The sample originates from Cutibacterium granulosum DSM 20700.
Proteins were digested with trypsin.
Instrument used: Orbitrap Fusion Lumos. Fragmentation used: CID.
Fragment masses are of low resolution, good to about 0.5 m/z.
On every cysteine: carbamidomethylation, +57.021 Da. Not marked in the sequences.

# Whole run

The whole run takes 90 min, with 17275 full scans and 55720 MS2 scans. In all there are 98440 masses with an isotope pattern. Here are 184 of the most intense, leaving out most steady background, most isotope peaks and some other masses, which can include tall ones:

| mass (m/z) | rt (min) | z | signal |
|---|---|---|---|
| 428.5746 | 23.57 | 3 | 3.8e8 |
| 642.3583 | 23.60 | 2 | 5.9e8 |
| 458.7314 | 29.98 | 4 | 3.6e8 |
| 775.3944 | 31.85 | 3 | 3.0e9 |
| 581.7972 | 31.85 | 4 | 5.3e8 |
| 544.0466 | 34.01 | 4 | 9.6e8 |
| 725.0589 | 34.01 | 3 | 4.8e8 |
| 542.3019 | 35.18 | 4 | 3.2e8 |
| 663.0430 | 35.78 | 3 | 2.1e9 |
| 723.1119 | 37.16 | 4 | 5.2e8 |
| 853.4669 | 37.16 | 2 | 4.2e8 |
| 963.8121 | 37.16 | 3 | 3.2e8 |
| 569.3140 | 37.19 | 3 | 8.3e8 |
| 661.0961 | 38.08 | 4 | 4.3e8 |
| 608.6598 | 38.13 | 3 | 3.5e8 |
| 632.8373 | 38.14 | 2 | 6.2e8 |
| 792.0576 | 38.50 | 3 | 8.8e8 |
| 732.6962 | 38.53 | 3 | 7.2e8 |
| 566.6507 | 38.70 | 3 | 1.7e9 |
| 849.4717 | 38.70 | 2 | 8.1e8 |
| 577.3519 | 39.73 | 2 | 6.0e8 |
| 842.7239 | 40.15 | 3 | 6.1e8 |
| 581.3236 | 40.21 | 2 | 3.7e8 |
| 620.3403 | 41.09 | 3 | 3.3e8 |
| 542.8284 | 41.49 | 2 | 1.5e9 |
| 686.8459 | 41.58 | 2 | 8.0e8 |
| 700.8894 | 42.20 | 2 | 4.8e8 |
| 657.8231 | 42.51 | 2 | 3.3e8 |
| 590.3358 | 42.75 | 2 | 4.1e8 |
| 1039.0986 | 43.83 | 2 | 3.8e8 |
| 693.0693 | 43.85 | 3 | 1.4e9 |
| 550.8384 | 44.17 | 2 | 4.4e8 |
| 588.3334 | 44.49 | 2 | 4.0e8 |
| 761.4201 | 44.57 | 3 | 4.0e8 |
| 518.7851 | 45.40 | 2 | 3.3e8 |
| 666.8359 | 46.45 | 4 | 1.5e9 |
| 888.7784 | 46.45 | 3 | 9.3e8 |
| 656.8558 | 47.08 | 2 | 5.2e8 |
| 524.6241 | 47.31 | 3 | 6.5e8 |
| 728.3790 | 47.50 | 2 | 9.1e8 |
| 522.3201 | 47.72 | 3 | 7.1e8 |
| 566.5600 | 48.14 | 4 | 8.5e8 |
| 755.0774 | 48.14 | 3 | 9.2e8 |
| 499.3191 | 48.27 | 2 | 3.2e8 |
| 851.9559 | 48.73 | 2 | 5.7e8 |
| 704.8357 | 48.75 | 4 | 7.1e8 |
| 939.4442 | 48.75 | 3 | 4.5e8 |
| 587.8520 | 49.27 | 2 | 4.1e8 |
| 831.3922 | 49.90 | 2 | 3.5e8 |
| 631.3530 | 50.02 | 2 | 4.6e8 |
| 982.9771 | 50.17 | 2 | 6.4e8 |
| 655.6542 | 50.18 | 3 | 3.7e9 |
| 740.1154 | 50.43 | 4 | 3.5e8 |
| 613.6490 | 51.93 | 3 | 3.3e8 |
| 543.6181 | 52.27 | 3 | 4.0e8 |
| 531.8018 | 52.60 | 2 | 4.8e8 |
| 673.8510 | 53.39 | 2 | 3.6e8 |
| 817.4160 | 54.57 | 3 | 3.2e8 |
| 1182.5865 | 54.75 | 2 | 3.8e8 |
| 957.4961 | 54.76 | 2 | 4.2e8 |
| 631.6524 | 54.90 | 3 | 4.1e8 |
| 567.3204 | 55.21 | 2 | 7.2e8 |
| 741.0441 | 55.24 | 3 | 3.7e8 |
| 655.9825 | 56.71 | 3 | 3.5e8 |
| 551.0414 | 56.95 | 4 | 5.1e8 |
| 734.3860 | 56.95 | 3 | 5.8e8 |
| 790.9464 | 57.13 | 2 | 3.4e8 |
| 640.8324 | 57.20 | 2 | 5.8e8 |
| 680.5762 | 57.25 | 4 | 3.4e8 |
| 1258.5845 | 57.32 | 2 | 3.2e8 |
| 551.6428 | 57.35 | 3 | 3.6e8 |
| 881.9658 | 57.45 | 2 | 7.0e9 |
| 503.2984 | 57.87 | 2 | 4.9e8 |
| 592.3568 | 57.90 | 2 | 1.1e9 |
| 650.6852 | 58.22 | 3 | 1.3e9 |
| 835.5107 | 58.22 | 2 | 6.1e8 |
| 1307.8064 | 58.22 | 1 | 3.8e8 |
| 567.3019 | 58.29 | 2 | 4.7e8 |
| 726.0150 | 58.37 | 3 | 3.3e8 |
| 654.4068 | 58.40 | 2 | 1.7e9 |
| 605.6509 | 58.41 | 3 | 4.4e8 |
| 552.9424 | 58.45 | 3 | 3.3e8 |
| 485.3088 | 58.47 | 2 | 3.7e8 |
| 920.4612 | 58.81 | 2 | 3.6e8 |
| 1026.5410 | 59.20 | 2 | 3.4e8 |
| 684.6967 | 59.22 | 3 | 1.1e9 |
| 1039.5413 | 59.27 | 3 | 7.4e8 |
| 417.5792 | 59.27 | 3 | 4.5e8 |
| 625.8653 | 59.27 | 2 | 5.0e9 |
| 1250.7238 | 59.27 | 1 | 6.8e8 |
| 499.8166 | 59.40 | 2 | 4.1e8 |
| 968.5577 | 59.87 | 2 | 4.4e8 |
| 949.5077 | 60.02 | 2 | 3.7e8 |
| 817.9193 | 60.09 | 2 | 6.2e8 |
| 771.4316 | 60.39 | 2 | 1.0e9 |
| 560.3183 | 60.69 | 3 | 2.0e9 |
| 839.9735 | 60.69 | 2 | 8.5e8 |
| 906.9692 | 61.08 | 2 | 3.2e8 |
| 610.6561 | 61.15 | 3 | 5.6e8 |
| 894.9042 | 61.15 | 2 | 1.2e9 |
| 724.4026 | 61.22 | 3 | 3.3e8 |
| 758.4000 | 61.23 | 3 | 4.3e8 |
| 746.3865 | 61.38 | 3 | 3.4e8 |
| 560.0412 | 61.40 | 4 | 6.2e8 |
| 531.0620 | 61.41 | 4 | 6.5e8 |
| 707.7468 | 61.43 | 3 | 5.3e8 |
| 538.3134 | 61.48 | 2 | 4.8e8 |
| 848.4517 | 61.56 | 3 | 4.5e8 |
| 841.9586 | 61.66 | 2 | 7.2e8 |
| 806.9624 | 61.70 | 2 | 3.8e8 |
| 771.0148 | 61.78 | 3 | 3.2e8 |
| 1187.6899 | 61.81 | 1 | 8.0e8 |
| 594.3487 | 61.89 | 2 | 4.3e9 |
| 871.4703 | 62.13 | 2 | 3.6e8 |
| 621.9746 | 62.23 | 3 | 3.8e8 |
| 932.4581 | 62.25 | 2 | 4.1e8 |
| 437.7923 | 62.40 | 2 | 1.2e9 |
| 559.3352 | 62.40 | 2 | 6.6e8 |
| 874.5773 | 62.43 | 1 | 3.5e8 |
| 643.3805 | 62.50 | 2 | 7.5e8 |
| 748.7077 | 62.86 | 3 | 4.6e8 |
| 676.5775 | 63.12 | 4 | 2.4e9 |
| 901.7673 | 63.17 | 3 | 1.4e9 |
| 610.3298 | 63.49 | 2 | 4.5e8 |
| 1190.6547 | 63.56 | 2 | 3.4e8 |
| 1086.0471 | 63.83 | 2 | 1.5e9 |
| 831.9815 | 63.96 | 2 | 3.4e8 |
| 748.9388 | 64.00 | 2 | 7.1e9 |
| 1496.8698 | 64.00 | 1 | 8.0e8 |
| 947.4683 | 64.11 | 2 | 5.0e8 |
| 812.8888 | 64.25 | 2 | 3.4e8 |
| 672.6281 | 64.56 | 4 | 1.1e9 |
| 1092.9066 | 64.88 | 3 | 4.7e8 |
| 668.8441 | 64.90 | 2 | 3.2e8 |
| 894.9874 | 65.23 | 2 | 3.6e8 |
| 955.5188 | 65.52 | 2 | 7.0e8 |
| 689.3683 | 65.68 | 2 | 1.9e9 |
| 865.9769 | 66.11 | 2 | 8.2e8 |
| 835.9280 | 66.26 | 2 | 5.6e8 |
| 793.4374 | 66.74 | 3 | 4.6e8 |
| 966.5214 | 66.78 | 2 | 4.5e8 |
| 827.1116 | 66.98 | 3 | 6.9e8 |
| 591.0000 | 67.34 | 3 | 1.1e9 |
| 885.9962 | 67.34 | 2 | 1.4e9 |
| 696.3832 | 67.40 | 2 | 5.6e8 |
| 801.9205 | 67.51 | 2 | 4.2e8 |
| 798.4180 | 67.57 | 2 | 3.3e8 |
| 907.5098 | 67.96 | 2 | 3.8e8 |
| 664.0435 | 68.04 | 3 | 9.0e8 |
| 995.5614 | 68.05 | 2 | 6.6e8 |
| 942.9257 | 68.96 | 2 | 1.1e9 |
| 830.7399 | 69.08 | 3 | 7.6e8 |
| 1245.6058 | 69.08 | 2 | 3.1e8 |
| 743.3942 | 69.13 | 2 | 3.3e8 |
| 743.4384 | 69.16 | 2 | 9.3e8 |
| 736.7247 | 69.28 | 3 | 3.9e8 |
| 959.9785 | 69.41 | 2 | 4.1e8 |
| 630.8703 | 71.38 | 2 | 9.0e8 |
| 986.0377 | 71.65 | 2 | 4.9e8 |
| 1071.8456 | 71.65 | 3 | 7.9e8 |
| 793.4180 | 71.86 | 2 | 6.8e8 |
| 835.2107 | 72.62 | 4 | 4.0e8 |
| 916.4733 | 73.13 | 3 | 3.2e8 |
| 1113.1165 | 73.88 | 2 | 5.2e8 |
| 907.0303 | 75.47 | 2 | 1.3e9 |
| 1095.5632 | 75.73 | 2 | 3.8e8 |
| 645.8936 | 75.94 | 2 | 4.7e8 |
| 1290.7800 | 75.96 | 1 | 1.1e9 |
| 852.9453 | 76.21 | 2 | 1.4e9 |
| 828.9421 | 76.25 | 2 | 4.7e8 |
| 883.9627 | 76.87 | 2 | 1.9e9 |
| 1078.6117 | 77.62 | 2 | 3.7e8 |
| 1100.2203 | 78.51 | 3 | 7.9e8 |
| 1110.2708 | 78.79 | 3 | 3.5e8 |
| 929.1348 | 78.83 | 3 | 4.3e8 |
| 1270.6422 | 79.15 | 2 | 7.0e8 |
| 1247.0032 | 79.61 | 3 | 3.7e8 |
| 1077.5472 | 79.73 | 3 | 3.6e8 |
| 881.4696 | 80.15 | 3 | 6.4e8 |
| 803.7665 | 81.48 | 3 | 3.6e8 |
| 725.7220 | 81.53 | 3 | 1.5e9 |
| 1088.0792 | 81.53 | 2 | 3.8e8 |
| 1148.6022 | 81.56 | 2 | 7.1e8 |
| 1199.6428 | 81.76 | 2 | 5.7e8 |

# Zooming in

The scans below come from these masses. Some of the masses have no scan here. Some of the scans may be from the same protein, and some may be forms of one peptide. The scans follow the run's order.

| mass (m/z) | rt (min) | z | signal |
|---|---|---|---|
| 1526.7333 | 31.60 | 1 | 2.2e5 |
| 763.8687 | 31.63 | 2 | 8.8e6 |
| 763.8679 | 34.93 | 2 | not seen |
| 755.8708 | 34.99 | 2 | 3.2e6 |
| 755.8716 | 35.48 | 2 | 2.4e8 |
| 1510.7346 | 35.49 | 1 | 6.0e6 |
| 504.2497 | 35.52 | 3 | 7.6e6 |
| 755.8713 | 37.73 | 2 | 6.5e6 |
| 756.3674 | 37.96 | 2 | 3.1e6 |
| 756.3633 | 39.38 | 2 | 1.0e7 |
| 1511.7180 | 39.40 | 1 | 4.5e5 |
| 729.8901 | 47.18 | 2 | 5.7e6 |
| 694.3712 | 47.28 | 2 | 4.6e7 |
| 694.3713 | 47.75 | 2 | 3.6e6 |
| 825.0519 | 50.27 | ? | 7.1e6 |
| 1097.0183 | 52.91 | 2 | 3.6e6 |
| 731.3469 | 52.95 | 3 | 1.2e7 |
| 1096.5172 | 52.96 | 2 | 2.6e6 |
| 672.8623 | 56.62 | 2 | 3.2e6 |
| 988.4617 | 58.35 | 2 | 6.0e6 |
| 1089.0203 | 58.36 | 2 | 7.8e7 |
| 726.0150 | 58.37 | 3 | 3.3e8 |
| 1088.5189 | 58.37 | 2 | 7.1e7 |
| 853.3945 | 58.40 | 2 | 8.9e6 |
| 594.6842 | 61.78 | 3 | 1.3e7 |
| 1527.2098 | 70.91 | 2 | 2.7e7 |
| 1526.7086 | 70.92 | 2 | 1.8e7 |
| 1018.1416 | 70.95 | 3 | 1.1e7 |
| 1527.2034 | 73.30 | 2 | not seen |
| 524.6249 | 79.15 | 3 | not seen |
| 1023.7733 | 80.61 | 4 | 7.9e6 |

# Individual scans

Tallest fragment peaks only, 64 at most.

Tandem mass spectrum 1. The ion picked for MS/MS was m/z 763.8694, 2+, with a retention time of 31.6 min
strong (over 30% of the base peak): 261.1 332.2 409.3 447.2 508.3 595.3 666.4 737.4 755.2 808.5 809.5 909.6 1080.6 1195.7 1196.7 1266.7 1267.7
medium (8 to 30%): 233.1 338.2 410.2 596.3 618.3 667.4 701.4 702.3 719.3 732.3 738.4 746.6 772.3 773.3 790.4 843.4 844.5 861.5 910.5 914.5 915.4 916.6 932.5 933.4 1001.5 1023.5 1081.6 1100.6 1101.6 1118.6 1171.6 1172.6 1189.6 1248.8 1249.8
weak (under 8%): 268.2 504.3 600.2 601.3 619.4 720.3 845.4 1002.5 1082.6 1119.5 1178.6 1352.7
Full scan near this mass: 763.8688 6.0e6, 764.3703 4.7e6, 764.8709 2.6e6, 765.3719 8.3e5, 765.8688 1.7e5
Sequence: M[Oxidation]IADGNTAAASVAYR (0.99)
Ion assignments:
- a(2), 233.1
- b(2), 261.1
- b(3), 332.2
- y(2), 338.2
- y(3), 409.3
- y(3) M+1, 410.2
- b(4), 447.2
- b(5), 504.3
- y(4), 508.3
- y(5), 595.3
- y(5) M+1, 596.3
- b(6)-H2O, 600.2
- b(6), 618.3
- b(6) M+1, 619.4
- y(6), 666.4
- y(6) M+1, 667.4
- b(7)-H2O, 701.4
- b(7)-NH3, 702.3
- b(7), 719.3
- b(7) M+1, 720.3
- y(7), 737.4
- y(7) M+1, 738.4
- prec-H2O^2, 755.2
- b(8)-H2O, 772.3
- b(8)-NH3, 773.3
- b(8), 790.4
- y(8), 808.5
- y(8) M+1, 809.5
- b(9)-H2O, 843.4
- b(9)-NH3, 844.5
- b(9)-NH3 M+1, 845.4
- b(9), 861.5
- y(9), 909.6
- y(9) M+1, 910.5
- b(10)-H2O, 914.5
- b(10)-NH3, 915.4
- b(10)-NH3 M+1, 916.6
- b(10), 932.5
- b(10) M+1, 933.4
- b(11)-H2O, 1001.5
- y(10), 1023.5
- y(11), 1080.6
- y(11) M+1, 1081.6
- b(12)-H2O, 1100.6
- b(12)-H2O M+1, 1101.6
- b(12), 1118.6
- b(12) M+1, 1119.5
- b(13)-H2O, 1171.6
- y(12)-NH3, 1178.6
- b(13), 1189.6
- y(12), 1195.7
- y(12) M+1, 1196.7
- y(13), 1266.7
- y(13) M+1, 1267.7
- b(14), 1352.7

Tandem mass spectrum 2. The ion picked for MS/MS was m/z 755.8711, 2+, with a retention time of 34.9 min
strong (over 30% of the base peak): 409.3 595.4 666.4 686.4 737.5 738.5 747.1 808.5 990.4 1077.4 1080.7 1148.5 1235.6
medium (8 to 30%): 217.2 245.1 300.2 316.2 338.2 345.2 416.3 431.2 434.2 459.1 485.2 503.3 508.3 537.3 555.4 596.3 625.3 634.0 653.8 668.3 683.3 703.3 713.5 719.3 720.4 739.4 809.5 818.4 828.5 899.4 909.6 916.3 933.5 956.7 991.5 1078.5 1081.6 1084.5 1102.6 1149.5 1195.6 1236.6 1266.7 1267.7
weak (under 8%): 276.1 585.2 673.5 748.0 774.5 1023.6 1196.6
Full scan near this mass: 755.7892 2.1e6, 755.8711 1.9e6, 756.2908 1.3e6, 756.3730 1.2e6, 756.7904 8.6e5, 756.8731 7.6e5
Relative to scan 1, this peptide measures about 16.00 Da lighter. The peaks in common include that scan's y(6), y(7), y(8), y(9), y(10), y(11), y(12) and y(13). Moved by the same mass: scan 1's b(2) to 245.1, b(3) to 316.2, b(4) to 431.2, b(7) to 703.3, b(8) to 774.5.
Sequence: MIADGNTAAASVAYR (0.99)
Ion assignments:
- a(2), 217.2
- b(2), 245.1
- b(3), 316.2
- y(2), 338.2
- y(3), 409.3
- b(4), 431.2
- y(4), 508.3
- b(6)-NH3, 585.2
- y(5), 595.4
- y(5) M+1, 596.3
- y(13)^2, 634.0
- y(6), 666.4
- b(7)-NH3, 686.4
- b(7), 703.3
- y(7), 737.5
- y(7) M+1, 738.5
- prec-H2O^2, 747.1
- b(8), 774.5
- y(8), 808.5
- y(8) M+1, 809.5
- b(9)-NH3, 828.5
- b(10)-NH3, 899.4
- y(9), 909.6
- y(10), 1023.6
- y(11), 1080.7
- y(11) M+1, 1081.6
- b(12)-H2O, 1084.5
- b(12), 1102.6
- y(12), 1195.6
- y(12) M+1, 1196.6
- y(13), 1266.7
- y(13) M+1, 1267.7

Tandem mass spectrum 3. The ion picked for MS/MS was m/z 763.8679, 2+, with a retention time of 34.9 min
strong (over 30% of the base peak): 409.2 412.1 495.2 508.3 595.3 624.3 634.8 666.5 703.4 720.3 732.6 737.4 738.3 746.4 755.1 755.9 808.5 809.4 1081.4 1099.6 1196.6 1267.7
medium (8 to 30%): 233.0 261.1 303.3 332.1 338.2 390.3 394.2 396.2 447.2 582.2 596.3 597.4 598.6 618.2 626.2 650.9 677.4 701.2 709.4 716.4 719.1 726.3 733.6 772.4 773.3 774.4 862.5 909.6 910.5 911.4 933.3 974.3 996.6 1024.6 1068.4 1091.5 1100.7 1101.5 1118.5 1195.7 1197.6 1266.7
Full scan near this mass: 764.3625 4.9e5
The same precursor as scan 1, but 3 min later. The peaks in common include that scan's y(4), y(5), y(6), y(7), y(8), y(9), y(12) and y(13).
Sequence: M[Oxidation]IADGNTAAASVAYR (0.99)
Ion assignments:
- b(2), 261.1
- b(3), 332.1
- y(2), 338.2
- y(3), 409.2
- b(4), 447.2
- y(4), 508.3
- y(5), 595.3
- y(5) M+1, 596.3
- b(6), 618.2
- y(6), 666.5
- b(7)-H2O, 701.2
- y(7), 737.4
- y(7) M+1, 738.3
- prec-H2O^2, 755.1
- b(8)-H2O, 772.4
- y(8), 808.5
- y(9), 909.6
- b(12)-NH3, 1101.5
- b(12), 1118.5
- y(12), 1195.7
- y(13), 1266.7

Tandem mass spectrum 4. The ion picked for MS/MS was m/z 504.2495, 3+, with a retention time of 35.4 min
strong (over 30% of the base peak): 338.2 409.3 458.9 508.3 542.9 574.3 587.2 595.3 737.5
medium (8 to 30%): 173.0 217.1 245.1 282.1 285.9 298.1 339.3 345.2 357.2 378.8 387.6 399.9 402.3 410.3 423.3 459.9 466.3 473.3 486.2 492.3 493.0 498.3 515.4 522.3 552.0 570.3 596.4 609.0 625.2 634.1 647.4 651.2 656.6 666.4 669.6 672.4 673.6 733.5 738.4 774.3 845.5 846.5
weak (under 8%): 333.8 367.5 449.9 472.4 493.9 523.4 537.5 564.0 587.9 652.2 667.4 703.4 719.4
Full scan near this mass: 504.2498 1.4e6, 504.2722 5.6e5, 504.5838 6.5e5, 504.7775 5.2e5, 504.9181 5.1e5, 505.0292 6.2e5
The same neutral mass as scan 2, at another charge and at about the same time. Recurring here: that scan's b(8), y(2), y(3), y(4), y(5), y(6), y(7) and y(13)^2.
Sequence: MIADGNTAAASVAYR (0.99)
Ion assignments:
- a(2), 217.1
- b(2), 245.1
- y(6)^2, 333.8
- y(2), 338.2
- b(8)^2, 387.6
- y(3), 409.3
- y(3) M+1, 410.3
- b(9)^2, 423.3
- b(10)-H2O^2, 449.9
- b(10)^2, 458.9
- prec-H2O^3, 498.3
- y(4), 508.3
- b(12)-H2O^2, 542.9
- b(12)^2, 552.0
- a(6), 574.3
- b(13)^2, 587.2
- y(5), 595.3
- y(5) M+1, 596.4
- y(13)^2, 634.1
- y(6), 666.4
- y(6) M+1, 667.4
- b(7), 703.4
- y(7)-H2O, 719.4
- y(7), 737.5
- y(7) M+1, 738.4
- b(8), 774.3
- b(9), 845.5
- b(9) M+1, 846.5

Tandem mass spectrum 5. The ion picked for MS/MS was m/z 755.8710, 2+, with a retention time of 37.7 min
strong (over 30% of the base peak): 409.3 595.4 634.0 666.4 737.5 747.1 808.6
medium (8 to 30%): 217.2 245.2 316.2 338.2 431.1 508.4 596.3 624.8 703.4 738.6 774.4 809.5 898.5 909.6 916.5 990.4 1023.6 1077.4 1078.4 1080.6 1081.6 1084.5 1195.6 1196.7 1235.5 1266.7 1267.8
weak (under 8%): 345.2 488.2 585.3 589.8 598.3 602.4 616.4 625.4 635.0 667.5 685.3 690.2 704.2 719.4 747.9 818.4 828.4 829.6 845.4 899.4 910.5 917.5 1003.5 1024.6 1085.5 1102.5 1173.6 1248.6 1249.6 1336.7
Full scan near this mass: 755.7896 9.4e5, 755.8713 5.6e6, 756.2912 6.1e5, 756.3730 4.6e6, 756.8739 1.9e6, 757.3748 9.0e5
Same precursor as scan 2, but 3 min later. Shared peaks include scan 2's y(7), y(8), y(9), y(10), y(11), y(12), y(13) and y(13)^2.
Sequence: MIADGNTAAASVAYR (0.99)
Ion assignments:
- a(2), 217.2
- b(2), 245.2
- b(3), 316.2
- y(2), 338.2
- y(3), 409.3
- b(5), 488.2
- y(4), 508.4
- b(6)-NH3, 585.3
- y(5), 595.4
- y(5) M+1, 596.3
- y(12)^2, 598.3
- b(6), 602.4
- y(13)^2, 634.0
- y(6), 666.4
- y(6) M+1, 667.5
- b(7)-H2O, 685.3
- b(7), 703.4
- y(7)-H2O, 719.4
- y(7), 737.5
- y(7) M+1, 738.6
- prec-H2O^2, 747.1
- b(8), 774.4
- y(8), 808.6
- y(8) M+1, 809.5
- b(9)-NH3, 828.4
- b(9)-NH3 M+1, 829.6
- b(9), 845.4
- b(10)-H2O, 898.5
- y(9), 909.6
- y(9) M+1, 910.5
- b(10), 916.5
- b(10) M+1, 917.5
- b(11), 1003.5
- y(10), 1023.6
- y(10) M+1, 1024.6
- y(11), 1080.6
- y(11) M+1, 1081.6
- b(12)-H2O, 1084.5
- b(12), 1102.5
- b(13), 1173.6
- y(12), 1195.6
- y(12) M+1, 1196.7
- y(13)-H2O, 1248.6
- y(13), 1266.7
- y(13) M+1, 1267.8
- b(14), 1336.7

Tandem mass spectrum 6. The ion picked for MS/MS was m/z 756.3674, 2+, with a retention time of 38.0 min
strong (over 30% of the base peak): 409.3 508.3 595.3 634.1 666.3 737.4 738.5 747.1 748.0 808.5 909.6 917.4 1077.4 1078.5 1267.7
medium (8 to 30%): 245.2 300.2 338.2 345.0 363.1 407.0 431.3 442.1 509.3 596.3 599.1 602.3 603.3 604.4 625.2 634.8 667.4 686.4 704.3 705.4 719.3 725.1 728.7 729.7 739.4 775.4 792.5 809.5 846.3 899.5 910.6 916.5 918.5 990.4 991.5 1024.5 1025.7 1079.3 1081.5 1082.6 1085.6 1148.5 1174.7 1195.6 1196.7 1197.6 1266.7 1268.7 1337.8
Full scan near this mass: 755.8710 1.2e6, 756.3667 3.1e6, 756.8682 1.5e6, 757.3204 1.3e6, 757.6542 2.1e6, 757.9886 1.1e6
Compared with scan 2, this peptide measures about 0.99 Da heavier. Recurring here: that scan's y(2), y(3), y(4), y(5), y(6), y(7), y(8) and y(9).
Sequence: MIADGN[Deamidated]TAAASVAYR (0.98)
Ion assignments:
- b(2), 245.2
- y(2), 338.2
- y(3), 409.3
- b(4), 431.3
- y(4), 508.3
- y(4) M+1, 509.3
- y(5), 595.3
- y(5) M+1, 596.3
- y(12)^2, 599.1
- b(6), 603.3
- y(6), 666.3
- y(6) M+1, 667.4
- b(7)-H2O, 686.4
- b(7), 704.3
- b(7) M+1, 705.4
- y(7), 737.4
- prec-H2O^2, 747.1
- b(8), 775.4
- y(8), 808.5
- y(8) M+1, 809.5
- b(9), 846.3
- y(9), 909.6
- y(9) M+1, 910.6
- b(10), 917.4
- b(10) M+1, 918.5
- y(10), 1024.5
- y(11), 1081.5
- y(11) M+1, 1082.6
- b(12)-H2O, 1085.6
- b(13), 1174.7
- y(12), 1196.7
- y(12) M+1, 1197.6
- y(13), 1267.7
- y(13) M+1, 1268.7

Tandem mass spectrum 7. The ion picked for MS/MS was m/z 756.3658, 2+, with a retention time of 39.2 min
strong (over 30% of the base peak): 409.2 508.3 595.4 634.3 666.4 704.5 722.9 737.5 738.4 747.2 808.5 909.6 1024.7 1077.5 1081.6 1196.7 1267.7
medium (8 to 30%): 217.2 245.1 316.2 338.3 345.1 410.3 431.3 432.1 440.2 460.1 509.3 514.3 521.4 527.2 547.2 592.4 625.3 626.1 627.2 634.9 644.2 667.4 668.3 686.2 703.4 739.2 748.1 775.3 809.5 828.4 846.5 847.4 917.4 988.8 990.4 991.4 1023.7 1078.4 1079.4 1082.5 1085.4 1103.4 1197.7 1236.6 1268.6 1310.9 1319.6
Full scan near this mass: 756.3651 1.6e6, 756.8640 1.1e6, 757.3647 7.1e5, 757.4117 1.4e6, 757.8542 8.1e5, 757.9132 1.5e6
Same precursor as scan 6. The peaks in common include that scan's y(6), y(7), y(8), y(9), y(10), y(11), y(12) and y(13).
Sequence: MIADGN[Deamidated]TAAASVAYR (0.98)
Ion assignments:
- a(2), 217.2
- b(2), 245.1
- b(3), 316.2
- y(2), 338.3
- y(3), 409.2
- y(3) M+1, 410.3
- b(4), 431.3
- b(4) M+1, 432.1
- y(4), 508.3
- y(4) M+1, 509.3
- y(5), 595.4
- y(13)^2, 634.3
- y(6), 666.4
- y(6) M+1, 667.4
- b(7), 704.5
- y(7), 737.5
- y(7) M+1, 738.4
- prec-H2O^2, 747.2
- b(8), 775.3
- y(8), 808.5
- y(8) M+1, 809.5
- b(9)-H2O, 828.4
- b(9), 846.5
- b(9) M+1, 847.4
- y(9), 909.6
- b(10), 917.4
- y(10), 1024.7
- y(11), 1081.6
- y(11) M+1, 1082.5
- y(12), 1196.7
- y(12) M+1, 1197.7
- y(13), 1267.7
- y(13) M+1, 1268.6

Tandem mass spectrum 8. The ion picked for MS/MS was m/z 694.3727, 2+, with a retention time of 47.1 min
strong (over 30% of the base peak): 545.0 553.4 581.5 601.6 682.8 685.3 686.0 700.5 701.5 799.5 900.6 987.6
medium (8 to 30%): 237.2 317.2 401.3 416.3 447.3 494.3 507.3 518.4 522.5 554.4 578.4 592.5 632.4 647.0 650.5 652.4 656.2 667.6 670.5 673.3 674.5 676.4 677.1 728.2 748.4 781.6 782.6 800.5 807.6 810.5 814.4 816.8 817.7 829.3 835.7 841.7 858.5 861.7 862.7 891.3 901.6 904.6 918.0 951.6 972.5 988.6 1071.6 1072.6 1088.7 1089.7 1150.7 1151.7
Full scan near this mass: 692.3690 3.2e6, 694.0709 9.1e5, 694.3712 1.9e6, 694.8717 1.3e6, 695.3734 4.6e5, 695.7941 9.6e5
Sequence: GELTSTVFHVAAR (0.99)
Ion assignments:
- y(3), 317.2
- b(4), 401.3
- y(4), 416.3
- y(9)^2, 494.3
- y(10)^2, 545.0
- y(5), 553.4
- y(5) M+1, 554.4
- y(11)^2, 601.6
- b(7)-H2O, 670.5
- prec-H2O^2, 685.3
- y(6), 700.5
- y(6) M+1, 701.5
- y(7), 799.5
- y(7) M+1, 800.5
- y(8), 900.6
- y(8) M+1, 901.6
- b(9), 972.5
- y(9), 987.6
- y(9) M+1, 988.6
- b(10), 1071.6
- b(10) M+1, 1072.6
- y(10), 1088.7
- y(10) M+1, 1089.7

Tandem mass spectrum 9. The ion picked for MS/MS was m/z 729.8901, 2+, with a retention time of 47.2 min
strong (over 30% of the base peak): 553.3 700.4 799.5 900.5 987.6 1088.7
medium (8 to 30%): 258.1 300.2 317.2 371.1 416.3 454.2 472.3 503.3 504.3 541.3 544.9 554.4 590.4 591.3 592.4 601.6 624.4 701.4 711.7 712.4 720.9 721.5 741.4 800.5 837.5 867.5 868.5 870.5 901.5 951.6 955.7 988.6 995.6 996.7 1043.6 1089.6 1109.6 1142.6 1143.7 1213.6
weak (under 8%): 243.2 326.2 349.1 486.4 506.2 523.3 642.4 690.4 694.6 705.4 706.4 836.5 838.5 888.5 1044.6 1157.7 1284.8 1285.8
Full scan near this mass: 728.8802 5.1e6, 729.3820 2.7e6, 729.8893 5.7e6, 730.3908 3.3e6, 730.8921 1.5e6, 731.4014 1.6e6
Compared with scan 8, this peptide measures about 71.03 Da heavier. The peaks in common include that scan's y(5), y(6), y(7), y(8), y(9), y(10), y(10)^2 and y(11)^2. Moved by the same mass: scan 8's b(4) to 472.3 (b(5) here), b(9) to 1043.6 (b(10) here), b(10) to 1142.6 (b(11) here).
Sequence: AGELTSTVFHVAAR (0.99)
Ion assignments:
- b(3), 258.1
- y(3)-NH3, 300.2
- y(3), 317.2
- y(4), 416.3
- b(5)-H2O, 454.2
- b(5), 472.3
- b(6)-H2O, 541.3
- y(10)^2, 544.9
- y(5), 553.3
- y(5) M+1, 554.4
- y(11)^2, 601.6
- b(7)-H2O, 642.4
- y(13)^2, 694.6
- y(6), 700.4
- y(6) M+1, 701.4
- prec-H2O^2, 720.9
- b(8)-H2O, 741.4
- y(7), 799.5
- y(7) M+1, 800.5
- b(9)-H2O, 888.5
- y(8), 900.5
- y(8) M+1, 901.5
- y(9), 987.6
- y(9) M+1, 988.6
- b(10), 1043.6
- b(10) M+1, 1044.6
- y(10), 1088.7
- y(10) M+1, 1089.6
- b(11), 1142.6
- b(11) M+1, 1143.7
- b(12), 1213.6
- b(13), 1284.8

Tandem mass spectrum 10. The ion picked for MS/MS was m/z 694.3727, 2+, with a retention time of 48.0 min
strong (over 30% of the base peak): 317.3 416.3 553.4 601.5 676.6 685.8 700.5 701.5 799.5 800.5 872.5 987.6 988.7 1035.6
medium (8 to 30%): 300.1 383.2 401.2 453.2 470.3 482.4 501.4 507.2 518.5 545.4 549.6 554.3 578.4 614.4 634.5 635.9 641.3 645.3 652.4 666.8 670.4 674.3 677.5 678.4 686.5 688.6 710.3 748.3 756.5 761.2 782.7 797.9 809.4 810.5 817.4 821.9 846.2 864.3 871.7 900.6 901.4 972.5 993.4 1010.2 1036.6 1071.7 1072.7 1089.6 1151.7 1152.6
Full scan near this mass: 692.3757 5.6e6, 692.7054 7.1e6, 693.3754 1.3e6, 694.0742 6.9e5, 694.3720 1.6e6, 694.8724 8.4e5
The same precursor as scan 8. The peaks in common include scan 8's y(3), y(4), y(5), y(6), y(7), y(8), y(9) and y(11)^2.
Sequence: GELTSTVFHVAAR (0.99)
Ion assignments:
- b(3), 300.1
- y(3), 317.3
- b(4)-H2O, 383.2
- b(4), 401.2
- y(4), 416.3
- b(5)-H2O, 470.3
- y(5), 553.4
- y(5) M+1, 554.3
- y(11)^2, 601.5
- b(7)-H2O, 670.4
- prec-H2O^2, 685.8
- y(6), 700.5
- y(7), 799.5
- b(8)-H2O, 817.4
- y(8), 900.6
- b(9), 972.5
- y(9), 987.6
- y(9) M+1, 988.7

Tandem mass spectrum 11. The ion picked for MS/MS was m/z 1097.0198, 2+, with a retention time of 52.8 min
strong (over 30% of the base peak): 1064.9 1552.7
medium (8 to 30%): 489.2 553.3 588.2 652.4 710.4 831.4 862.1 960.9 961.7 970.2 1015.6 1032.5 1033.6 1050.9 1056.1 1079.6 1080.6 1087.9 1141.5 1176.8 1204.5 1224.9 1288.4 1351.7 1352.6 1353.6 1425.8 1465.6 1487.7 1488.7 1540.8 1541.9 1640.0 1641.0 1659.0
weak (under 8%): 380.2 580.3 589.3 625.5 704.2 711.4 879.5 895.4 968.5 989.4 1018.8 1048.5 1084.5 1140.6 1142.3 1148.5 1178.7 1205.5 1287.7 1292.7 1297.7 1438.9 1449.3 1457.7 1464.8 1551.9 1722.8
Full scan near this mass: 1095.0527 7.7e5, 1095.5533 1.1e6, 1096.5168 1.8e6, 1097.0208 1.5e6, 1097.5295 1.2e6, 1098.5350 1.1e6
Sequence: SLAAQGLSIFGDHQDVM[Oxidation]ACR picked at isotope +1 (0.98)
Ion assignments:
- y(4), 553.3
- y(5), 652.4
- b(8)-H2O, 710.4
- y(7), 895.4
- y(8)-NH3, 1015.6
- y(8), 1032.5
- prec-H2O^2, 1087.9
- y(10), 1204.5
- y(10) M+1, 1205.5
- b(13), 1297.7
- y(11), 1351.7
- b(14), 1425.8
- y(12), 1464.8
- b(15), 1540.8
- b(15) M+1, 1541.9
- y(13), 1551.9
- b(16), 1640.0
- b(16) M+1, 1641.0

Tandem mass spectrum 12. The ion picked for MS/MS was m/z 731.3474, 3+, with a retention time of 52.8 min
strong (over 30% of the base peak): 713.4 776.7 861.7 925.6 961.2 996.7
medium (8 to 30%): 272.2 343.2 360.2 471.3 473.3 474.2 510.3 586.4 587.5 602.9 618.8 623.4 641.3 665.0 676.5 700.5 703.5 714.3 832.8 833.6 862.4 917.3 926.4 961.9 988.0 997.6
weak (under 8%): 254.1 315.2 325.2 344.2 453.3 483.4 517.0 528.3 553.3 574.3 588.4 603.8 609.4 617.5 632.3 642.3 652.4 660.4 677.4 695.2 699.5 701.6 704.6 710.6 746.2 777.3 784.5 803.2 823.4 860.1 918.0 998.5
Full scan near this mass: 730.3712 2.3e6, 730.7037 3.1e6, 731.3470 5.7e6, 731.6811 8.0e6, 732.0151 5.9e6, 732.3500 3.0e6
Sequence: SLAAQGLSIFGDHQDVM[Oxidation]ACR (0.99)
Ion assignments:
- b(3)-H2O, 254.1
- b(3), 272.2
- b(4)-H2O, 325.2
- b(4), 343.2
- b(5)-H2O, 453.3
- b(5), 471.3
- b(6)-H2O, 510.3
- b(6), 528.3
- y(4), 553.3
- y(10)^2, 602.9
- b(7)-H2O, 623.4
- b(7) or y(17)^3, 641.3
- y(5), 652.4
- y(18)^3, 665.0
- y(11)^2, 676.5
- b(14)^2, 713.4
- y(13)^2, 776.7
- b(9)-H2O, 823.4
- y(14)^2, 832.8
- y(15)^2, 861.7
- y(16)^2, 925.6
- y(17)^2, 961.2
- y(18)^2, 996.7

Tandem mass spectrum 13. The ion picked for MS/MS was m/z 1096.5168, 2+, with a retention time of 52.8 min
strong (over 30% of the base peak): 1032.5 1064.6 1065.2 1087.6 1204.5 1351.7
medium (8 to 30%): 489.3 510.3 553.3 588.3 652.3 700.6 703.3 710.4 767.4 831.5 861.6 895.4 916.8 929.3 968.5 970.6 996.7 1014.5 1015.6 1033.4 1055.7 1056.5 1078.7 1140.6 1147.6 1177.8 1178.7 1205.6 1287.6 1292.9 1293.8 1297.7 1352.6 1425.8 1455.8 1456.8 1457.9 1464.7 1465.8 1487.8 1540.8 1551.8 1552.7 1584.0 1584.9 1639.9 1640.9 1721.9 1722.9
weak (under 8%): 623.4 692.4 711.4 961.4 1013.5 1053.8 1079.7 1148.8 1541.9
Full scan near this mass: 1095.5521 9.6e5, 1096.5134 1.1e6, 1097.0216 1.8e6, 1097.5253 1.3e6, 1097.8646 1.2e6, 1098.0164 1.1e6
Same neutral mass as scan 12, at another charge and at about the same time. Shared peaks include that scan's y(4), y(5), y(15)^2, y(17)^2 and y(18)^2.
Sequence: SLAAQGLSIFGDHQDVM[Oxidation]ACR (0.99)
Ion assignments:
- b(6)-H2O, 510.3
- y(4), 553.3
- b(7)-H2O, 623.4
- y(5), 652.3
- b(8)-H2O, 710.4
- y(6), 767.4
- y(15)^2, 861.6
- y(7), 895.4
- y(17)^2, 961.4
- b(10)-H2O, 970.6
- y(18)^2, 996.7
- y(8)-H2O, 1014.5
- y(8)-H2O M+1, 1015.6
- y(8), 1032.5
- y(8) M+1, 1033.4
- prec-H2O^2, 1087.6
- y(9), 1147.6
- y(10), 1204.5
- y(10) M+1, 1205.6
- b(13), 1297.7
- y(11), 1351.7
- y(11) M+1, 1352.6
- b(14), 1425.8
- y(12), 1464.7
- y(12) M+1, 1465.8
- b(15), 1540.8
- b(15) M+1, 1541.9
- y(13), 1551.8
- y(13) M+1, 1552.7
- b(16), 1639.9
- b(16) M+1, 1640.9
- y(15), 1721.9
- y(15) M+1, 1722.9

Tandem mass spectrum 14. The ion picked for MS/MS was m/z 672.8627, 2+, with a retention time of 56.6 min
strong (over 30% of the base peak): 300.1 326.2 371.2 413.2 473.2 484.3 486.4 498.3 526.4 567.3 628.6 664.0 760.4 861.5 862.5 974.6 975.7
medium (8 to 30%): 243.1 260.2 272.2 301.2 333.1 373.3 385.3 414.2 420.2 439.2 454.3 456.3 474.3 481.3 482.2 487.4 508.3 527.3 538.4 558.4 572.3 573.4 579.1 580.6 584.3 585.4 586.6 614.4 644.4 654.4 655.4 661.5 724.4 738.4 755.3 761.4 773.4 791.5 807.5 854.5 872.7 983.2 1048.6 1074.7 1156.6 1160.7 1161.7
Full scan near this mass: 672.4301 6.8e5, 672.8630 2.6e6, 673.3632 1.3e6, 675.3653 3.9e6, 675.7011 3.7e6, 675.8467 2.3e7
Sequence: IAGELTSTVFHVA (0.99)
Ion assignments:
- y(3), 326.2
- b(4), 371.2
- a(5), 456.3
- y(4), 473.2
- y(4) M+1, 474.3
- b(5), 484.3
- b(6)-H2O, 567.3
- y(5), 572.3
- y(5) M+1, 573.4
- b(6), 585.4
- b(6) M+1, 586.6
- b(12)^2, 628.6
- a(7), 644.4
- b(7)-H2O, 654.4
- prec-H2O^2, 664.0
- b(8)-H2O, 755.3
- y(7), 760.4
- y(7) M+1, 761.4
- b(8), 773.4
- b(9)-H2O, 854.5
- y(8), 861.5
- y(8) M+1, 862.5
- y(9), 974.6
- y(9) M+1, 975.7
- b(11), 1156.6
- y(11), 1160.7
- y(11) M+1, 1161.7

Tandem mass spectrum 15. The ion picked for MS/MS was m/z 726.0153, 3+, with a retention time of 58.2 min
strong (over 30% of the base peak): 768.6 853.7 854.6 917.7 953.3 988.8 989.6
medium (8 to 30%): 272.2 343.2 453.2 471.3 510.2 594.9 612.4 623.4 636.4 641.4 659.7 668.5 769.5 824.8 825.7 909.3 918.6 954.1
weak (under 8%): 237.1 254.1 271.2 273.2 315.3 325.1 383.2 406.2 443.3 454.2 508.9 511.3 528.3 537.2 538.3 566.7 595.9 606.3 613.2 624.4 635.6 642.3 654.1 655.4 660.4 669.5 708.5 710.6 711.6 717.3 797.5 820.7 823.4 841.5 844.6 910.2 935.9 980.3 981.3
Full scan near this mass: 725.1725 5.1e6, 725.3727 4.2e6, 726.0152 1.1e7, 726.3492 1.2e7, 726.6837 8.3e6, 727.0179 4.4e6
Compared with scan 13, this peptide measures about 15.99 Da lighter. Moved by the same mass, divided by the ion's charge: that scan's y(4) to 537.2, y(5) to 636.4, y(15)^2 to 853.7, y(17)^2 to 953.3, y(18)^2 to 988.8.
Sequence: SLAAQGLSIFGDHQDVMACR (0.99)
Ion assignments:
- b(3), 272.2
- a(4), 315.3
- b(4), 343.2
- y(3), 406.2
- b(5)-H2O, 453.2
- b(5), 471.3
- b(6), 528.3
- y(4), 537.2
- y(10)^2, 594.9
- y(16)^3, 612.4
- b(7)-H2O, 623.4
- y(5), 636.4
- b(7), 641.4
- b(7) M+1, 642.3
- y(11)^2, 668.5
- y(13)^2, 768.6
- y(14)^2, 824.8
- b(9), 841.5
- y(15)^2, 853.7
- y(16)^2, 917.7
- y(17)^2, 953.3
- y(18)^2, 988.8

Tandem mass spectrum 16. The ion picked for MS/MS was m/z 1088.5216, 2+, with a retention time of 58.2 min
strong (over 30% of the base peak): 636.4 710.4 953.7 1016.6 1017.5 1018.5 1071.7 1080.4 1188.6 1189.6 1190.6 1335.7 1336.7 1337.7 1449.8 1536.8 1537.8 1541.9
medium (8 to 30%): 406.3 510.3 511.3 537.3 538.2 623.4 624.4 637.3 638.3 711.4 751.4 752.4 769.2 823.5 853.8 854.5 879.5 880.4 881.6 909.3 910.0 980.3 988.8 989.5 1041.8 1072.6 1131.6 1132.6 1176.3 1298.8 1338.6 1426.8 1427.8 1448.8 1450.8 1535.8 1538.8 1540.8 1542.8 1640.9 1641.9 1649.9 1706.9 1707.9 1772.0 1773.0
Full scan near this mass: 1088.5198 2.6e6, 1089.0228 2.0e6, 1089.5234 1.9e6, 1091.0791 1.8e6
The same neutral mass as scan 15, at another charge and at about the same time. Shared peaks include scan 15's y(3), y(4) and y(5).
Sequence: SLAAQGLSIFGDHQDVMACR (0.99)
Ion assignments:
- y(3), 406.3
- b(6)-H2O, 510.3
- y(4), 537.3
- y(4) M+1, 538.2
- b(7)-H2O, 623.4
- y(5), 636.4
- y(5) M+1, 637.3
- b(8)-H2O, 710.4
- y(6), 751.4
- y(6) M+1, 752.4
- b(9)-H2O, 823.5
- y(7), 879.5
- y(18)^2 or b(10), 988.8
- y(8), 1016.6
- y(9), 1131.6
- y(10), 1188.6
- y(11), 1335.7
- y(12), 1448.8
- y(13), 1535.8
- b(15), 1540.8

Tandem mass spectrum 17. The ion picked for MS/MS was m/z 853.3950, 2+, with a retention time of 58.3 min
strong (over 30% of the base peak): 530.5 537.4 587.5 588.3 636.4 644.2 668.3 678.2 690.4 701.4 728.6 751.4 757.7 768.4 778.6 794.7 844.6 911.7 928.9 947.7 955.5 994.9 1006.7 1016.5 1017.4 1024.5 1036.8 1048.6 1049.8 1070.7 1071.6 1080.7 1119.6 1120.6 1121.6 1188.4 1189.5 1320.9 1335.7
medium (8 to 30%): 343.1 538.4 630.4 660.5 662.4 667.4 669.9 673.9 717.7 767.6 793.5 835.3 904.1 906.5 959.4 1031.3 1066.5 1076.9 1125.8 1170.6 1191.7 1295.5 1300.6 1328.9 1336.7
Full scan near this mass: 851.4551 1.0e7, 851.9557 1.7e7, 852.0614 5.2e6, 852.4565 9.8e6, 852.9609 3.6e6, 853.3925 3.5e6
Against scan 15, this peptide measures about 470.25 Da lighter. Shared peaks include scan 15's y(4), y(5), y(11)^2 and y(13)^2.
Sequence: GLSIFGDHQDVMACR (0.99)
Ion assignments:
- y(4), 537.4
- y(5), 636.4
- a(7), 662.4
- y(11)^2, 668.3
- b(7), 690.4
- y(6), 751.4
- y(13)^2, 768.4
- prec-H2O^2, 844.6
- b(9), 955.5
- y(8), 1016.5
- y(8) M+1, 1017.4
- b(10), 1070.7
- y(10)-H2O, 1170.6
- b(12), 1300.6
- y(11), 1335.7
- y(11) M+1, 1336.7

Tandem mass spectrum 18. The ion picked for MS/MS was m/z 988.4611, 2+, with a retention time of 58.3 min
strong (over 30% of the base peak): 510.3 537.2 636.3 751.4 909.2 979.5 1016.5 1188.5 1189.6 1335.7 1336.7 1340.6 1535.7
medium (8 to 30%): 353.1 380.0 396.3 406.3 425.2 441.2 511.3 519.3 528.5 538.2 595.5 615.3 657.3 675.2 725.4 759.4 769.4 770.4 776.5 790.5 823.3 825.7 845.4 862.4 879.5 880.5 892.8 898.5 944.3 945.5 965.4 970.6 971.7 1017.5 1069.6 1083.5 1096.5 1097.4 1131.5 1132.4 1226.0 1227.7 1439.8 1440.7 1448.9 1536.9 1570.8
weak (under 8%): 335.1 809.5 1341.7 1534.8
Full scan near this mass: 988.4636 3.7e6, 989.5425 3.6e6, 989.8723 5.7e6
Relative to scan 15, the neutral mass is about 200.12 Da lighter. The two peak together, so the shorter may have broken off the longer in the ion source. Recurring here: scan 15's y(3), y(4) and y(5). Moved by the same mass: scan 15's b(7) to 441.2 (b(5) here).
Sequence: AAQGLSIFGDHQDVMACR (0.99)
Ion assignments:
- y(2), 335.1
- y(3), 406.3
- b(5), 441.2
- b(6)-H2O, 510.3
- y(4)-H2O, 519.3
- y(4), 537.2
- y(4) M+1, 538.2
- y(5), 636.3
- y(6), 751.4
- b(9), 845.4
- y(7)-NH3, 862.4
- y(7), 879.5
- prec-H2O^2, 979.5
- y(8), 1016.5
- y(8) M+1, 1017.5
- a(11), 1069.6
- y(9), 1131.5
- y(9) M+1, 1132.4
- y(10), 1188.5
- y(10) M+1, 1189.6
- y(11), 1335.7
- y(11) M+1, 1336.7
- b(13), 1340.6
- b(13) M+1, 1341.7
- b(14), 1439.8
- b(14) M+1, 1440.7
- y(13), 1535.7
- y(13) M+1, 1536.9
- b(15), 1570.8

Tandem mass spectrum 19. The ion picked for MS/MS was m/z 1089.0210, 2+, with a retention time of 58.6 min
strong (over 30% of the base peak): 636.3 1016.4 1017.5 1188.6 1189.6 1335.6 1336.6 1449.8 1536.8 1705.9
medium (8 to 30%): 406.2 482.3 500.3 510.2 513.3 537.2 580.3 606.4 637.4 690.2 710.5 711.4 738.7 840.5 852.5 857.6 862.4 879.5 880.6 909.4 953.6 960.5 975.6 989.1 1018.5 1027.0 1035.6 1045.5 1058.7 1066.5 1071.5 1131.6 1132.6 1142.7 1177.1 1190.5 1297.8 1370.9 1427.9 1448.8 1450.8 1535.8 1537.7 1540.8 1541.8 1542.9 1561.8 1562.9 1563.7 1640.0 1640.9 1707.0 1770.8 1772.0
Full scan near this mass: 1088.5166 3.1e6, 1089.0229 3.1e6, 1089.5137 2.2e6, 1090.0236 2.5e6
Sequence: SLAAQGLSIFGDHQDVMACR picked at isotope +1 (0.95)
Ion assignments:
- y(3), 406.2
- a(6), 500.3
- b(6)-H2O, 510.2
- y(4), 537.2
- y(5), 636.3
- y(5) M+1, 637.4
- b(8)-H2O, 710.5
- y(7)-NH3, 862.4
- y(7), 879.5
- y(7) M+1, 880.6
- y(8), 1016.4
- b(11) or y(19)^2, 1045.5
- y(9), 1131.6
- b(12)-H2O, 1142.7
- y(10), 1188.6
- y(10) M+1, 1189.6
- b(13), 1297.8
- y(11), 1335.6
- y(11) M+1, 1336.6
- y(12), 1448.8
- y(13), 1535.8
- b(15), 1540.8
- b(15) M+1, 1541.8
- b(16), 1640.0
- b(16) M+1, 1640.9
- y(15), 1705.9
- y(15) M+1, 1707.0
- b(17), 1770.8

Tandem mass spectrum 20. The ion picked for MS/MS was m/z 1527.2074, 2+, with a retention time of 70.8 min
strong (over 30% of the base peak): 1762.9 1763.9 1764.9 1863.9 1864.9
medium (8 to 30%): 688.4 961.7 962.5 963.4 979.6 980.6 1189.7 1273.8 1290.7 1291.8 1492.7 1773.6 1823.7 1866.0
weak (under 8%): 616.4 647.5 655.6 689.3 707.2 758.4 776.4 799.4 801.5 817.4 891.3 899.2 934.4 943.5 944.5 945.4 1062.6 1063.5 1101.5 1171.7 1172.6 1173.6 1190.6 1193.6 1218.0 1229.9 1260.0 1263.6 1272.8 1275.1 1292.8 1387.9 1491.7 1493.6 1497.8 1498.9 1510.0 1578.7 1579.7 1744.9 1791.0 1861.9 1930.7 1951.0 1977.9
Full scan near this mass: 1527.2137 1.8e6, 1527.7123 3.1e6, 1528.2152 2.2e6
Sequence: VN[Deamidated]ELCSIYPITPSSPMAETADEWSAAGR (0.65) / VNELCSIYPITPSSPMAETADEWSAAGR picked at isotope +1 (0.25)
Deamidation and a 13C precursor both add about 1 Da.
Ion assignments (top candidate):
- y(6), 647.5
- y(7)-H2O, 758.4
- y(7), 776.4
- b(7)-H2O, 799.4
- b(7), 817.4
- y(8), 891.3
- y(9) or b(8)-H2O, 962.5
- b(10)-NH3, 1173.6
- b(11)-H2O, 1273.8
- b(11), 1291.8
- b(11) M+1, 1292.8
- y(14), 1491.7
- y(15), 1578.7
- y(15) M+1, 1579.7
- y(17)-H2O, 1744.9
- y(17), 1762.9
- y(17) M+1, 1763.9
- b(16), 1791.0
- b(17), 1861.9
- y(18), 1863.9

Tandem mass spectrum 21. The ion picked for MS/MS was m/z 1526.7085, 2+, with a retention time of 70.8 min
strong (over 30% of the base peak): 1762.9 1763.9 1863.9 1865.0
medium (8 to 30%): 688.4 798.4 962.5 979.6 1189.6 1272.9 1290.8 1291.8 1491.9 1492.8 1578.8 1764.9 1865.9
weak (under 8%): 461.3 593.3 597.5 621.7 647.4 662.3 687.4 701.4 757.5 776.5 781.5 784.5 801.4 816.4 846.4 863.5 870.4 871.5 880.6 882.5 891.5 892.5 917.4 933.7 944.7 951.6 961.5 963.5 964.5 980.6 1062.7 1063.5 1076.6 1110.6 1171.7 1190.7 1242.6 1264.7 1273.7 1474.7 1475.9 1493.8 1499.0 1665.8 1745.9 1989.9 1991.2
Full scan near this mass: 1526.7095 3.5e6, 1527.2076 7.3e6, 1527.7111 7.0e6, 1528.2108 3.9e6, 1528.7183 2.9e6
Sequence: VNELCSIYPITPSSPMAETADEWSAAGR (0.99)
Ion assignments:
- y(5), 461.3
- y(6), 647.4
- y(7), 776.5
- b(7)-H2O, 798.4
- b(7), 816.4
- y(8), 891.5
- y(8) M+1, 892.5
- a(8), 951.6
- b(8)-H2O, 961.5
- y(9) or b(8)-NH3, 962.5
- b(8), 979.6
- b(8) M+1, 980.6
- y(10), 1063.5
- b(9), 1076.6
- b(10)-H2O, 1171.7
- b(10), 1189.6
- b(10) M+1, 1190.7
- b(11)-H2O, 1272.9
- b(11), 1290.8
- b(11) M+1, 1291.8
- y(14), 1491.9
- y(14) M+1, 1492.8
- y(15), 1578.8
- y(16), 1665.8
- y(17)-NH3, 1745.9
- y(17), 1762.9
- y(17) M+1, 1763.9
- y(18), 1863.9
- y(18) M+1, 1865.0
- b(18), 1989.9

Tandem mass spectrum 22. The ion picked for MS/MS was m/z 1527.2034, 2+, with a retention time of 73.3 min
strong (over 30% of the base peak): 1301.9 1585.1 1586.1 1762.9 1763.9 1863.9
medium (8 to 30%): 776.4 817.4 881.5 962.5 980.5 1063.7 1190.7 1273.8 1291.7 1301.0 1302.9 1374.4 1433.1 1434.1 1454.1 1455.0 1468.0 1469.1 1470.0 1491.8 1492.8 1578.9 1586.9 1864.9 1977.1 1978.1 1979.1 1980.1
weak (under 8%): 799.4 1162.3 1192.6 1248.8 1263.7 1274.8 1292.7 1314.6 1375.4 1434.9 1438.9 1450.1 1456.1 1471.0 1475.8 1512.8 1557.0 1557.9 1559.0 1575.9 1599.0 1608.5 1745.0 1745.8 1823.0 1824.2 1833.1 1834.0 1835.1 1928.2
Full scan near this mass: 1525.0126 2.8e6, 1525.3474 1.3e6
Relative to scan 21, the neutral mass is about 0.99 Da heavier. The peaks in common include scan 21's y(7), y(10), y(14), y(15), y(17) and y(18).
Sequence: VN[Deamidated]ELCSIYPITPSSPMAETADEWSAAGR (0.80)
Ion assignments:
- y(7), 776.4
- b(7)-H2O, 799.4
- b(7), 817.4
- y(9) or b(8)-H2O, 962.5
- b(8), 980.5
- y(10), 1063.7
- b(10), 1190.7
- y(11), 1192.6
- y(12), 1263.7
- b(11)-H2O, 1273.8
- b(11), 1291.7
- b(11) M+1, 1292.7
- b(13), 1475.8
- y(14), 1491.8
- y(14) M+1, 1492.8
- y(15), 1578.9
- y(17), 1762.9
- y(17) M+1, 1763.9
- y(18), 1863.9
- y(18) M+1, 1864.9
- y(19), 1977.1
- y(19) M+1, 1978.1

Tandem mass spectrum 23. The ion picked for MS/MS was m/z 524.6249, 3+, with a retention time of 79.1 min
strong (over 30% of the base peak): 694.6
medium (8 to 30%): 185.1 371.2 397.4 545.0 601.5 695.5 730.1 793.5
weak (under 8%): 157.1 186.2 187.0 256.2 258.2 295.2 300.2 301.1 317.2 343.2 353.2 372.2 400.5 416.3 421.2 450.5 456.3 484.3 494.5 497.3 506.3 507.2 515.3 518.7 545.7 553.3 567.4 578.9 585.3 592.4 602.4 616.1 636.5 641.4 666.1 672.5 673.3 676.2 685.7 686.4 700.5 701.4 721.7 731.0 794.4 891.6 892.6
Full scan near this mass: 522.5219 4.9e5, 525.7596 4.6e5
Against scan 9, this peptide measures about 113.09 Da heavier. Recurring here: scan 9's y(6), y(10)^2, y(11)^2 and y(13)^2. Shifted by that mass: that scan's b(3) to 371.2 (b(4) here).
Sequence: IAGELTSTVFHVAAR (0.99)
Ion assignments:
- b(2), 185.1
- a(4), 343.2
- b(4), 371.2
- b(4) M+1, 372.2
- a(5), 456.3
- b(5), 484.3
- y(9)^2, 494.5
- prec-H2O^3, 518.7
- y(10)^2, 545.0
- y(11)^2, 601.5
- y(12)^2, 666.1
- y(13)^2, 694.6
- y(6), 700.5
- y(6) M+1, 701.4
- y(14)^2, 730.1

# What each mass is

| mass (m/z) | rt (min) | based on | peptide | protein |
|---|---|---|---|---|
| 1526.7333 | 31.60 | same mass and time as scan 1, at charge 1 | M[Oxidation]IADGNTAAASVAYR | Pyruvate-flavodoxin oxidoreductase (A0A9X5R0A4) |
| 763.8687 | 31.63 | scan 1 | M[Oxidation]IADGNTAAASVAYR | Pyruvate-flavodoxin oxidoreductase (A0A9X5R0A4) |
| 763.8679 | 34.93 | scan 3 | M[Oxidation]IADGNTAAASVAYR | Pyruvate-flavodoxin oxidoreductase (A0A9X5R0A4) |
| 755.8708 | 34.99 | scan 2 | MIADGNTAAASVAYR | Pyruvate-flavodoxin oxidoreductase (A0A9X5R0A4) |
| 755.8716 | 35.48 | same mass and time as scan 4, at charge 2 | MIADGNTAAASVAYR | Pyruvate-flavodoxin oxidoreductase (A0A9X5R0A4) |
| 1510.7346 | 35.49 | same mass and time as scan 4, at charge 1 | MIADGNTAAASVAYR | Pyruvate-flavodoxin oxidoreductase (A0A9X5R0A4) |
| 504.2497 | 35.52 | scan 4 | MIADGNTAAASVAYR | Pyruvate-flavodoxin oxidoreductase (A0A9X5R0A4) |
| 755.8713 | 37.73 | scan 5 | MIADGNTAAASVAYR | Pyruvate-flavodoxin oxidoreductase (A0A9X5R0A4) |
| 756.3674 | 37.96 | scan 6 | MIADGN[Deamidated]TAAASVAYR | Pyruvate-flavodoxin oxidoreductase (A0A9X5R0A4) |
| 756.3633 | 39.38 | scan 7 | MIADGN[Deamidated]TAAASVAYR | Pyruvate-flavodoxin oxidoreductase (A0A9X5R0A4) |
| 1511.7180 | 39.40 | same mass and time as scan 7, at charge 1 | MIADGN[Deamidated]TAAASVAYR | Pyruvate-flavodoxin oxidoreductase (A0A9X5R0A4) |
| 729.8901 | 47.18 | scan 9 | AGELTSTVFHVAAR | Pyruvate-flavodoxin oxidoreductase (A0A9X5R0A4) |
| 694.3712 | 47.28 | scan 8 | GELTSTVFHVAAR | Pyruvate-flavodoxin oxidoreductase (A0A9X5R0A4) |
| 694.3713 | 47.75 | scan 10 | GELTSTVFHVAAR | Pyruvate-flavodoxin oxidoreductase (A0A9X5R0A4) |
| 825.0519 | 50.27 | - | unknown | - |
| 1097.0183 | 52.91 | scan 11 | SLAAQGLSIFGDHQDVM[Oxidation]ACR picked at isotope +1 | Pyruvate-flavodoxin oxidoreductase (A0A9X5R0A4) |
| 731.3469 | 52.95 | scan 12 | SLAAQGLSIFGDHQDVM[Oxidation]ACR | Pyruvate-flavodoxin oxidoreductase (A0A9X5R0A4) |
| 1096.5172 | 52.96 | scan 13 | SLAAQGLSIFGDHQDVM[Oxidation]ACR | Pyruvate-flavodoxin oxidoreductase (A0A9X5R0A4) |
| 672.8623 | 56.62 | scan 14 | IAGELTSTVFHVA | Pyruvate-flavodoxin oxidoreductase (A0A9X5R0A4) |
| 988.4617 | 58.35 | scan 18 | AAQGLSIFGDHQDVMACR | Pyruvate-flavodoxin oxidoreductase (A0A9X5R0A4) |
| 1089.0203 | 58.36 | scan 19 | SLAAQGLSIFGDHQDVMACR picked at isotope +1 | Pyruvate-flavodoxin oxidoreductase (A0A9X5R0A4) |
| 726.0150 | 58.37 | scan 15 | SLAAQGLSIFGDHQDVMACR | Pyruvate-flavodoxin oxidoreductase (A0A9X5R0A4) |
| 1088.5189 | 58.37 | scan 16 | SLAAQGLSIFGDHQDVMACR | Pyruvate-flavodoxin oxidoreductase (A0A9X5R0A4) |
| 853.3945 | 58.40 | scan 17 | GLSIFGDHQDVMACR | Pyruvate-flavodoxin oxidoreductase (A0A9X5R0A4) |
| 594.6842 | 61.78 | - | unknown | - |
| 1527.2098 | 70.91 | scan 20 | VN[Deamidated]ELCSIYPITPSSPMAETADEWSAAGR (uncertain) | Pyruvate-flavodoxin oxidoreductase (A0A9X5R0A4) |
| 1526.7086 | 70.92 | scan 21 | VNELCSIYPITPSSPMAETADEWSAAGR | Pyruvate-flavodoxin oxidoreductase (A0A9X5R0A4) |
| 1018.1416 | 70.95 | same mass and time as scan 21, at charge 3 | VNELCSIYPITPSSPMAETADEWSAAGR | Pyruvate-flavodoxin oxidoreductase (A0A9X5R0A4) |
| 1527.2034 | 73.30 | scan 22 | VN[Deamidated]ELCSIYPITPSSPMAETADEWSAAGR (uncertain) | Pyruvate-flavodoxin oxidoreductase (A0A9X5R0A4), if the peptide is right |
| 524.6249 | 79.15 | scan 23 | IAGELTSTVFHVAAR | Pyruvate-flavodoxin oxidoreductase (A0A9X5R0A4) |
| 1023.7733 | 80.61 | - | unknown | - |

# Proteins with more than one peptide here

- Scans 1, 2, 3, 4, 5, 6, 7, 8, 9, 10, 11, 12, 13, 14, 15, 16, 17, 18, 19, 20, 21 and 23: 9 peptides of Pyruvate-flavodoxin oxidoreductase (L860_08700, A0A9X5R0A4). These scans cover residues 6-48 and 100-134 of its 1199 residues. Scan 22 may belong here too.